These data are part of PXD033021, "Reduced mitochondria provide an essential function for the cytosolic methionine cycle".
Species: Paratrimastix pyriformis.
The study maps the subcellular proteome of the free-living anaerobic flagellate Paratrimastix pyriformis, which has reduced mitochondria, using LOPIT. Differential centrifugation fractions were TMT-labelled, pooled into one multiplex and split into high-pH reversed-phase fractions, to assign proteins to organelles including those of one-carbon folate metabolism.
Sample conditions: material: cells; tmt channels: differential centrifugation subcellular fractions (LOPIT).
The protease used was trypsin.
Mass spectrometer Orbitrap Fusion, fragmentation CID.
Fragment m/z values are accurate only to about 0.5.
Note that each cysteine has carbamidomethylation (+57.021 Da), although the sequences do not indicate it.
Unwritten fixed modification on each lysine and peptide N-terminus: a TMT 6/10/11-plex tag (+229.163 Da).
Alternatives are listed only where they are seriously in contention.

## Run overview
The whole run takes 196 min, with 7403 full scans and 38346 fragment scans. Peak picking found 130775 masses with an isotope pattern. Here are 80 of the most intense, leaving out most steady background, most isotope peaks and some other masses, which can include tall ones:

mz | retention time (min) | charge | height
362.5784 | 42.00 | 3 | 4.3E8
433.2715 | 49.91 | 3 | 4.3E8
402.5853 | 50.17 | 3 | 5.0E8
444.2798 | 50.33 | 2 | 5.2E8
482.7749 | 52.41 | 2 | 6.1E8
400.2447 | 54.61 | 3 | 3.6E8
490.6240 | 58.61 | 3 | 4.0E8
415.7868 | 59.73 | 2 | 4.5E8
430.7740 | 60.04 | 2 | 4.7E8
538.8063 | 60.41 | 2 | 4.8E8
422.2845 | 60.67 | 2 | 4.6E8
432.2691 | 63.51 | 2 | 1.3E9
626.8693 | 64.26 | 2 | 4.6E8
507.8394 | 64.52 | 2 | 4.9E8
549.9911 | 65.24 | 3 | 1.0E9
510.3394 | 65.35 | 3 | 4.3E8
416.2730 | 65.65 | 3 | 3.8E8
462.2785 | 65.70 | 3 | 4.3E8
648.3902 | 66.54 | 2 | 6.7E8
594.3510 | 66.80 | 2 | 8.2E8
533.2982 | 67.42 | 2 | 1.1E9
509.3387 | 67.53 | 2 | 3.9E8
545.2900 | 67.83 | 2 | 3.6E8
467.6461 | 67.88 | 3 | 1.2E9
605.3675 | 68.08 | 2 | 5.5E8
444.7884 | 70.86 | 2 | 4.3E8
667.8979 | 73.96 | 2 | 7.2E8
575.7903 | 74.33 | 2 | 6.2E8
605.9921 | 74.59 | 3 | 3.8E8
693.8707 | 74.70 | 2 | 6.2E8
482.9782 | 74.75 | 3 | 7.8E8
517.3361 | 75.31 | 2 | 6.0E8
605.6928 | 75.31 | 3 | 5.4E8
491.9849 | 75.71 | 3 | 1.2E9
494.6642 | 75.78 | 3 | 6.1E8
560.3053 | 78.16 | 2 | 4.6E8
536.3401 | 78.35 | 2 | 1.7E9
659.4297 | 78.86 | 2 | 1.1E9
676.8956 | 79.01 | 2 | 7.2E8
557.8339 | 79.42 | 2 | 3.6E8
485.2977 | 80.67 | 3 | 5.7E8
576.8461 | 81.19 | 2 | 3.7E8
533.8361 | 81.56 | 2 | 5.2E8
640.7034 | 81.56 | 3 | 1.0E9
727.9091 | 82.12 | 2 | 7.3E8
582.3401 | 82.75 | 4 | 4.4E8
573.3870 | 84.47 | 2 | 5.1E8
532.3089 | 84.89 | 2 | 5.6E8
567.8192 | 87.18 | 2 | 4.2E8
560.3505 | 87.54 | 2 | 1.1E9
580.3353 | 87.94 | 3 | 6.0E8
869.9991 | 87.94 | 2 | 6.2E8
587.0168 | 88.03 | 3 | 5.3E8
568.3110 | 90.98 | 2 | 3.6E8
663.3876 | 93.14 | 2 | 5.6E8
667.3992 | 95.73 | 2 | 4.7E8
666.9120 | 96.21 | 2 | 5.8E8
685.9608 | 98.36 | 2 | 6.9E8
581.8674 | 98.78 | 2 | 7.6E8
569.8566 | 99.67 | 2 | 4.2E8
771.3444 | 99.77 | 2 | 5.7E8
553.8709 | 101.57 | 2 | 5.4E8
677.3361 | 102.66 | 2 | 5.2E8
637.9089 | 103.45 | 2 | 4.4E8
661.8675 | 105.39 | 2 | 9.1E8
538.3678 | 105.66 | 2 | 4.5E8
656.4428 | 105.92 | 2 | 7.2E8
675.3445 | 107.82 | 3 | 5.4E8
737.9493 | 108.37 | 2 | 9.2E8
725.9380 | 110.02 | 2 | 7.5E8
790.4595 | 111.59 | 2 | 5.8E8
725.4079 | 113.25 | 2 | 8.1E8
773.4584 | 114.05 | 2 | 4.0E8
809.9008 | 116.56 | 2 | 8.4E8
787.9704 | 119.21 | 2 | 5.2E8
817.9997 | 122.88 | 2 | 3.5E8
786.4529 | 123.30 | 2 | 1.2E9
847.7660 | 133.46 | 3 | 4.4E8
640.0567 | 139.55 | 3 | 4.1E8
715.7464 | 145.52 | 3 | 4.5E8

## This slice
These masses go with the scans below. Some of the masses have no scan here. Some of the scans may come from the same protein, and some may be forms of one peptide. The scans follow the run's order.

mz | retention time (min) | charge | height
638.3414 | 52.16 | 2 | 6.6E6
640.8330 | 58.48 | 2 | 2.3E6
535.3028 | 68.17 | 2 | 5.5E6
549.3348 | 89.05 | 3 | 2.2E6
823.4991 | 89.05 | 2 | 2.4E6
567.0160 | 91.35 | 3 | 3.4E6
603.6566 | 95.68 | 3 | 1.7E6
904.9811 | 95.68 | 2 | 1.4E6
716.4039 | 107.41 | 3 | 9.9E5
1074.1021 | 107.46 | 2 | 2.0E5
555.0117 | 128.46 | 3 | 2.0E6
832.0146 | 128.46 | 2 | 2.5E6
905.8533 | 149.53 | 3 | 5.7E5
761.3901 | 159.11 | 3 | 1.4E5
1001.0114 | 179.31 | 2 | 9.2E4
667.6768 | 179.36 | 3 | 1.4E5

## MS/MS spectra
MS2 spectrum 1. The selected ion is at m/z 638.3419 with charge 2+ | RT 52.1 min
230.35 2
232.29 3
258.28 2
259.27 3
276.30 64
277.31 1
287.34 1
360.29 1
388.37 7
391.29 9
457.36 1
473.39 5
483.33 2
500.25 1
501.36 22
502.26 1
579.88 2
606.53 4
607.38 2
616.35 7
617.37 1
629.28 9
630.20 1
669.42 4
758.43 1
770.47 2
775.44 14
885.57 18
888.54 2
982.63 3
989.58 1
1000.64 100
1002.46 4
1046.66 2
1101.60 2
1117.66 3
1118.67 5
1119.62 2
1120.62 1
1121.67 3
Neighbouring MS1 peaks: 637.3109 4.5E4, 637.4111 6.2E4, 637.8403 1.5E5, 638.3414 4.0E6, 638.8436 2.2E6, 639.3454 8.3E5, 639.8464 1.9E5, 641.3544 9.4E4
Annotation: 276.30 [y2 +TR]; 391.29 [y3 +D]; 775.44 [y7]; 888.54 [y8 +I]; 388.37 [b2 +GT]; 501.36 [b3 +I]; 669.42 [b5 +PA]; 770.47 [b6 +T]; 885.57 [b7 +D]; 1000.64 [b8 +D]; 1101.60 [b9 +T]; 982.63 [b8-18]; 360.29 [a2]; 473.39 [a3]; 629.28 [precursor-18^2]; 502.26 [b3 13C]
Top hit: GTIPATDDTR
Certainty: 99%
Also possible: -
Source protein: Glutaminase A (PAPYR_4130, A0ABQ8UPV1)

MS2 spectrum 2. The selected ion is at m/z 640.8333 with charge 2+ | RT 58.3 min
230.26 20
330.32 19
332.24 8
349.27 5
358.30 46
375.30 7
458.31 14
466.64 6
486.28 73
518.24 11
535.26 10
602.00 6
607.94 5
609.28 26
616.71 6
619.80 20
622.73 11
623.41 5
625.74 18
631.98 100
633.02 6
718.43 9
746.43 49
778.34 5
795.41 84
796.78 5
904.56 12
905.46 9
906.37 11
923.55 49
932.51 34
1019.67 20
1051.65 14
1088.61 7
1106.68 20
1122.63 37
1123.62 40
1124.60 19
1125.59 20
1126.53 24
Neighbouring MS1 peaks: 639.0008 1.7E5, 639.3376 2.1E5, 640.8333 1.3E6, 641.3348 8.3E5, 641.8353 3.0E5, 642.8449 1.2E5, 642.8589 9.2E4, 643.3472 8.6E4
Annotation: 349.27 [y3 +SSR]; 535.26 [y4 +W]; 795.41 [y6 +PY]; 923.55 [y7 +Q]; 358.30 [b1 +Q]; 486.28 [b2 +Q]; 746.43 [b4 +PY]; 932.51 [b5 +W]; 1019.67 [b6 +S]; 1106.68 [b7 +S]; 332.24 [y3-17]; 518.24 [y4-17]; 778.34 [y6-17]; 906.37 [y7-17]; 1088.61 [b7-18]; 330.32 [a1]; 458.31 [a2]; 718.43 [a4]; 904.56 [a5]; 631.98 [precursor-18^2]
Top hit: QQPYWSSR
Certainty: 99%
Also possible: -
Source protein: Glutaminase A (PAPYR_4130, A0ABQ8UPV1)

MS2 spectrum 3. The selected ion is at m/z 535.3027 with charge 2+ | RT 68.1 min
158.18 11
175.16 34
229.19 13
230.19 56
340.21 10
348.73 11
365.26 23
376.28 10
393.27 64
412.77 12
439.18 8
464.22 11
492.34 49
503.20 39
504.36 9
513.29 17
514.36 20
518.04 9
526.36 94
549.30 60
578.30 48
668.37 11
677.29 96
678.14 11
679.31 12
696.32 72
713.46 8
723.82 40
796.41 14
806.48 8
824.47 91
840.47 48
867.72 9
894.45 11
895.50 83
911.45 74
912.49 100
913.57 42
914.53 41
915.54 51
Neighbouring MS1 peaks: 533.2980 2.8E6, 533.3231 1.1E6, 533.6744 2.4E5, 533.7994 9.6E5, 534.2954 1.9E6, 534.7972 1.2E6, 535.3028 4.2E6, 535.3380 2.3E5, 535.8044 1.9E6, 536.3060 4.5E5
Annotation: 175.16 [y1 +R]; 578.30 [y5]; 677.29 [y6 +V]; 393.27 [b1 +Y]; 492.34 [b2 +V]; 549.30 [b3 +G]; 696.32 [b4 +F]; 824.47 [b5 +Q]; 895.50 [b6 +A]; 158.18 [y1-17]; 229.19 [y2-17]; 806.48 [b5-18]; 365.26 [a1]; 464.22 [a2]; 668.37 [a4]; 526.36 [precursor-18^2]; 678.14 [y6 13C]
Top hit: YVGFQAR
Certainty: 99%
Also possible: -
Source protein: Glutaminase A (PAPYR_4130, A0ABQ8UPV1)

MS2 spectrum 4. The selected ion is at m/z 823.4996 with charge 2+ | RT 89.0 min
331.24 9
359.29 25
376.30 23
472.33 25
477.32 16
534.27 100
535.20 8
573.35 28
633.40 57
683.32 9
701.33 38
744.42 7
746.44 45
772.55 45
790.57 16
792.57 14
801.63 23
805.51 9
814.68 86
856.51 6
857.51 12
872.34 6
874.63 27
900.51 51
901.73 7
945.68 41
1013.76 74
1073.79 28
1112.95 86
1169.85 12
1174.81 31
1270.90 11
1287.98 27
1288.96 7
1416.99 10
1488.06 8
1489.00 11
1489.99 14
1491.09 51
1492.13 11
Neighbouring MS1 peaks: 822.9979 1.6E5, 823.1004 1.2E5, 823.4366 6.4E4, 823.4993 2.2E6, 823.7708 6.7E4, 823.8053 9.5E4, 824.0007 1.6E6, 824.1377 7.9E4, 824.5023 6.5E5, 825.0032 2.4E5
Annotation: 376.30 [y1 +K]; 477.32 [y2 +T]; 534.27 [y3 +G]; 633.40 [y4 +V]; 746.44 [y5 +L]; 874.63 [y6 +Q]; 945.68 [y7 +A]; 1073.79 [y8 +Q]; 1174.81 [y9 +T]; 1287.98 [y10 +L]; 359.29 [b1 +E]; 472.33 [b2 +L]; 573.35 [b3 +T]; 701.33 [b4 +Q]; 772.55 [b5 +A]; 900.51 [b6 +Q]; 1013.76 [b7 +L]; 1112.95 [b8 +V]; 1169.85 [b9 +G]; 856.51 [y6-18]; 857.51 [y6-17]; 683.32 [b4-18]; 331.24 [a1]; 744.42 [a5]; 1270.90 [b10 or y10-17]; 814.68 [precursor-18^2]; 535.20 [y3 13C]; 1288.96 [y10 13C]
Top hit: ELTQAQLVGTK
Certainty: 99%
Also possible: -
Source protein: DNA damage-binding protein 1 (PAPYR_6140, A0ABQ8UL21)

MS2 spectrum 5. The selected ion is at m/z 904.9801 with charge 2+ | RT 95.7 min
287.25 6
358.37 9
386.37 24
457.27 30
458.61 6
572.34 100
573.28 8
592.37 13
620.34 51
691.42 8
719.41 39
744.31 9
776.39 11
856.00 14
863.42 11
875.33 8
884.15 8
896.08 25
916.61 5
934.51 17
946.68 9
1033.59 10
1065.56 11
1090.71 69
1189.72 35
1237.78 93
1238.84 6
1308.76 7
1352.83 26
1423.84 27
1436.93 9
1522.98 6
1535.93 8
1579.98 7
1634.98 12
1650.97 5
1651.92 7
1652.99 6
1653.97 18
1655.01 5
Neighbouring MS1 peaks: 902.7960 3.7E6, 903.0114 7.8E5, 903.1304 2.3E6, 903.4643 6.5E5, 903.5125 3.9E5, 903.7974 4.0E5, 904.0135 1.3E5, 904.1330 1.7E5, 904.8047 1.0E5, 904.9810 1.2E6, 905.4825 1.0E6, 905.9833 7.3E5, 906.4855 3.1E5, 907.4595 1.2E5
Annotation: 572.34 [y5]; 744.31 [y7 +GD]; 875.33 [y8 +M]; 946.68 [y9 +A]; 1033.59 [y10 +S]; 1090.71 [y11 +G]; 1189.72 [y12 +V]; 1352.83 [y13 +Y]; 1423.84 [y14 +A]; 1522.98 [y15 +V]; 287.25 [b1 +G]; 386.37 [b2 +V]; 457.27 [b3 +A]; 620.34 [b4 +Y]; 719.41 [b5 +V]; 776.39 [b6 +G]; 863.42 [b7 +S]; 934.51 [b8 +A]; 1065.56 [b9 +M]; 1237.78 [b11 +GD]; 1308.76 [b12 +A]; 1436.93 [b13 +Q]; 1535.93 [b14 +V]; 1634.98 [b15 +V]; 916.61 [b8-18]; 358.37 [a2]; 592.37 [a4]; 691.42 [a5]; 896.08 [precursor-18^2]; 573.28 [y5 13C]; 1238.84 [b11 13C]
Top hit: GVAYVGSAMGDAQVVR
Certainty: 99%
Also possible: -
Source protein: DNA damage-binding protein 1 (PAPYR_6140, A0ABQ8UL21)

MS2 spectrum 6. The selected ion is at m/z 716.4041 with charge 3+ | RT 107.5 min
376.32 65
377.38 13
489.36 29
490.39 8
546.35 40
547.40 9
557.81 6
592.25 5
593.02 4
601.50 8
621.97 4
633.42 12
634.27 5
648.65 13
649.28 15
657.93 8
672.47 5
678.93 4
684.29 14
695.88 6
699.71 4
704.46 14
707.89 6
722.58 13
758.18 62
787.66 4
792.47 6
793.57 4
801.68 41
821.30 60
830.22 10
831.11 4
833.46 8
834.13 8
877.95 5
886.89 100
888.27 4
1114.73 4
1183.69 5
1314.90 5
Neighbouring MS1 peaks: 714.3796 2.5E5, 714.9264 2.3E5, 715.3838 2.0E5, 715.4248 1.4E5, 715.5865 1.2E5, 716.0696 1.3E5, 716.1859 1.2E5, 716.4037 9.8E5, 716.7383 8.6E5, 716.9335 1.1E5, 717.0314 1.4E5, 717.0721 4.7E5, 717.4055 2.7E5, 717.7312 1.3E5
Annotation: 376.32 [y1 +K]; 489.36 [y2 +I]; 546.35 [y3 +G]; 633.42 [y4 +S]; 704.46 [y5 +A]; 833.46 [y6 +E]; 1114.73 [b9]; 557.81 [b9^2]; 601.50 [b10^2 +S]; 657.93 [b11^2 +I]; 722.58 [b12^2 +E]; 758.18 [b13^2 +A]; 801.68 [b14^2 +S]; 830.22 [b15^2 +G]; 886.89 [b16^2 +I]; 1183.69 [b10-18]; 592.25 [b10-18^2]; 792.47 [b14-18^2]; 821.30 [b15-18^2]; 649.28 [b11-18^2 or b11-17^2]; 377.38 [y1 13C]; 490.39 [y2 13C]; 547.40 [y3 13C]; 634.27 [y4 13C]
Top hit: TGIGINEEASIEASGIK
Certainty: 90%
Also possible: -
Source protein: DNA damage-binding protein 1 (PAPYR_6140, A0ABQ8UL21)

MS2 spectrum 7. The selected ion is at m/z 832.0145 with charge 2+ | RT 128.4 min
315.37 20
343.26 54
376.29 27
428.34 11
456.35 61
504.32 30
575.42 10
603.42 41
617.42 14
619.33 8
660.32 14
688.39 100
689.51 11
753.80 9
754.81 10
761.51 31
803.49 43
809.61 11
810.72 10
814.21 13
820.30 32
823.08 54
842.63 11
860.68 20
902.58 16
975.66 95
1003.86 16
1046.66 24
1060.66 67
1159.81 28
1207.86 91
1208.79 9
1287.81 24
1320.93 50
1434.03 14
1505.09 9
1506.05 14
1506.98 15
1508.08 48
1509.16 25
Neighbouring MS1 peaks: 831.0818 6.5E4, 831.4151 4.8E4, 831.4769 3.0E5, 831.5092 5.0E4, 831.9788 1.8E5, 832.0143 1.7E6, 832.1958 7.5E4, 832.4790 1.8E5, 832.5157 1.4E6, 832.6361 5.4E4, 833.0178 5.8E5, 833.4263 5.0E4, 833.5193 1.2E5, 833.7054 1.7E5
Annotation: 376.29 [y1 +K]; 504.32 [y2 +Q]; 617.42 [y3 +I]; 688.39 [y4 +A]; 803.49 [y5 +D]; 902.58 [y6 +V]; 1060.66 [y8 +GT]; 1207.86 [y9 +F]; 1320.93 [y10 +I]; 343.26 [b1 +L]; 456.35 [b2 +I]; 603.42 [b3 +F]; 660.32 [b4 +G]; 761.51 [b5 +T]; 860.68 [b6 +V]; 975.66 [b7 +D]; 1046.66 [b8 +A]; 1159.81 [b9 +I]; 1287.81 [b10 +Q]; 842.63 [b6-18]; 315.37 [a1]; 428.34 [a2]; 575.42 [a3]; 823.08 [precursor-18^2]; 689.51 [y4 13C]; 1208.79 [y9 13C]
Top hit: LIFGTVDAIQK
Certainty: 99%
Also possible: -
Source protein: DNA damage-binding protein 1 (PAPYR_6140, A0ABQ8UL21)

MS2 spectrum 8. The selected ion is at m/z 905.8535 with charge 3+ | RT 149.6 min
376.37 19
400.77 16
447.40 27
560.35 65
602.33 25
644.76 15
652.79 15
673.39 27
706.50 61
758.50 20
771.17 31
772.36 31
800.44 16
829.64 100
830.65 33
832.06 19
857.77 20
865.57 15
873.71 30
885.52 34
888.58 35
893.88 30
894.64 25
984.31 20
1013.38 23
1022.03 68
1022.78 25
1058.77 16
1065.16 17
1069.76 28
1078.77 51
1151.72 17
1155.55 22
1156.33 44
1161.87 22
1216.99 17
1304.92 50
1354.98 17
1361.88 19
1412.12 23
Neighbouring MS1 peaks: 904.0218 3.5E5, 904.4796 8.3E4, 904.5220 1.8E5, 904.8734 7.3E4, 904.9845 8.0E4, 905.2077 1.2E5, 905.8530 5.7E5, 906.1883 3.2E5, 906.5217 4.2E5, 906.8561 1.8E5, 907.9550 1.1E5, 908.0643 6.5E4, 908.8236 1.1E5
Annotation: 376.37 [y1 +K]; 447.40 [y2 +A]; 560.35 [y3 +L]; 673.39 [y4 +I]; 1354.98 [y10]; 706.50 [y11^2 +G]; 772.36 [b6]; 885.52 [b7 +L]; 602.33 [b10^2 +GNF]; 1304.92 [b11 +T]; 652.79 [b11^2]; 1361.88 [b12 +G]; 1022.03 [b18^2]; 1078.77 [b19^2 +I]; 1069.76 [b19-18^2]; 1161.87 [b21-18^2]
Top hit: AVTASLLGNFTGPNDQNLILAK
Certainty: 90%
Also possible: -
Source protein: DNA damage-binding protein 1 (PAPYR_6140, A0ABQ8UL21)

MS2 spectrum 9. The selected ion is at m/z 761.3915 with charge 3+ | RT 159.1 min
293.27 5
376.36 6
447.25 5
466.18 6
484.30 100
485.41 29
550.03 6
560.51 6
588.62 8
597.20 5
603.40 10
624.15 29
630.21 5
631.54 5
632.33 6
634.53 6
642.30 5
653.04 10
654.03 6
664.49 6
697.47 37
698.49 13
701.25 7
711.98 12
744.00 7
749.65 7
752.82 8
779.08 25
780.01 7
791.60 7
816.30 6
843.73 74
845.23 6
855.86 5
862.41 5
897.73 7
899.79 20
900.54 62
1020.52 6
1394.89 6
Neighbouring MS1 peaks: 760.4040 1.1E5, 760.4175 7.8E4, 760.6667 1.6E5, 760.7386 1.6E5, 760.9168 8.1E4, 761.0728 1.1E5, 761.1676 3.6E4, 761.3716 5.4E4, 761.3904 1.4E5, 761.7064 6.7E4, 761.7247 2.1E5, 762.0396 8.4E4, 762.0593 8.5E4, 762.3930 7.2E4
Annotation: 484.30 [y4]; 597.20 [y5 +L]; 588.62 [b9^2]; 624.15 [b10^2 +A]; 697.47 [b11^2 +F]; 779.08 [b12^2 +Y]; 843.73 [b13^2 +E]; 899.79 [b14^2 +L]; 466.18 [y4-18]; 701.25 [b5-18]; 816.30 [b6-18]; 485.41 [y4 13C]
Top hit: AFVDGDIVEAFYELPPDR
Certainty: 60%
Also possible: -
Source protein: DNA damage-binding protein 1 (PAPYR_6140, A0ABQ8UL21), if the peptide is right

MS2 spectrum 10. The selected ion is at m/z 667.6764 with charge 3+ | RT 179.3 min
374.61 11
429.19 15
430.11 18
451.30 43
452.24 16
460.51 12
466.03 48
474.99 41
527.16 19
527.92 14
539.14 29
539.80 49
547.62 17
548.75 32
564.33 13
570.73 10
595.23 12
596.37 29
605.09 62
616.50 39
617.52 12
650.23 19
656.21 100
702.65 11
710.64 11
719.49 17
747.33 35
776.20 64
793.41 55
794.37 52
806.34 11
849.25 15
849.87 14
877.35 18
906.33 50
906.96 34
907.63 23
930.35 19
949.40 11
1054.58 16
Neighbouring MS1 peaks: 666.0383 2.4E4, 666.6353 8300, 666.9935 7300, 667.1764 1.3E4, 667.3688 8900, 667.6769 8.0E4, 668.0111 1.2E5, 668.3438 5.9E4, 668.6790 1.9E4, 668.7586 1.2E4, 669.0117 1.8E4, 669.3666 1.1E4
Annotation: 451.30 [y3 +FER]; 564.33 [y4 +I]; 793.41 [y6 +ND]; 906.33 [y7 +I]; 527.16 [y8^2 +F]; 570.73 [y9^2 +S]; 616.50 [b4]; 747.33 [b5 +M]; 474.99 [b7^2 +NS]; 548.75 [b8^2 +F]; 605.09 [b9^2 +I]; 776.20 [b12^2 +NDI]; 849.87 [b13^2 +F]; 466.03 [b7-18^2]; 710.64 [b11-18^2]; 719.49 [b11^2 or a5]; 452.24 [y3 13C]; 617.52 [b4 13C]
Top hit: AMAIMNSFINDIFER
Certainty: 99%
Also possible: -
Source protein: Histone H2B (PAPYR_3997, A0ABQ8UJD0)

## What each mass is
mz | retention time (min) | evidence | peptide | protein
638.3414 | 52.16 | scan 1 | GTIPATDDTR | Glutaminase A (A0ABQ8UPV1)
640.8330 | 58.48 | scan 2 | QQPYWSSR | Glutaminase A (A0ABQ8UPV1)
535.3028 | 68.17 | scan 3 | YVGFQAR | Glutaminase A (A0ABQ8UPV1)
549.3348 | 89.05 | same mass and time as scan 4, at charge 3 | ELTQAQLVGTK | DNA damage-binding protein 1 (A0ABQ8UL21)
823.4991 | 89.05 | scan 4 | ELTQAQLVGTK | DNA damage-binding protein 1 (A0ABQ8UL21)
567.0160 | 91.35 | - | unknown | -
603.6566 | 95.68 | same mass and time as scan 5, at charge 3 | GVAYVGSAMGDAQVVR | DNA damage-binding protein 1 (A0ABQ8UL21)
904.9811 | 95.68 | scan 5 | GVAYVGSAMGDAQVVR | DNA damage-binding protein 1 (A0ABQ8UL21)
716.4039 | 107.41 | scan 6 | TGIGINEEASIEASGIK | DNA damage-binding protein 1 (A0ABQ8UL21)
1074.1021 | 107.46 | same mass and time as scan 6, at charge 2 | TGIGINEEASIEASGIK | DNA damage-binding protein 1 (A0ABQ8UL21)
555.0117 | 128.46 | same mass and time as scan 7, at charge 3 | LIFGTVDAIQK | DNA damage-binding protein 1 (A0ABQ8UL21)
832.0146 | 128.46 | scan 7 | LIFGTVDAIQK | DNA damage-binding protein 1 (A0ABQ8UL21)
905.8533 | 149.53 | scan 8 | AVTASLLGNFTGPNDQNLILAK | DNA damage-binding protein 1 (A0ABQ8UL21)
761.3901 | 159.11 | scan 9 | AFVDGDIVEAFYELPPDR (uncertain) | DNA damage-binding protein 1 (A0ABQ8UL21), if the peptide is right
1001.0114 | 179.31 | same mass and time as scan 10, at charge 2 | AMAIMNSFINDIFER | Histone H2B (A0ABQ8UJD0)
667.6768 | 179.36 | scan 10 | AMAIMNSFINDIFER | Histone H2B (A0ABQ8UJD0)

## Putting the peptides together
- Scans 1, 2 and 3: 3 peptides of Glutaminase A (PAPYR_4130, A0ABQ8UPV1). These scans cover residues 223-232, 279-286 and 661-667 of its 687 residues.
- Scans 4, 5, 6, 7 and 8: 5 peptides of DNA damage-binding protein 1 (PAPYR_6140, A0ABQ8UL21). These scans cover residues 13-34, 198-208, 319-334, 412-428 and 748-758 of its 1175 residues. Scan 9 may belong here too.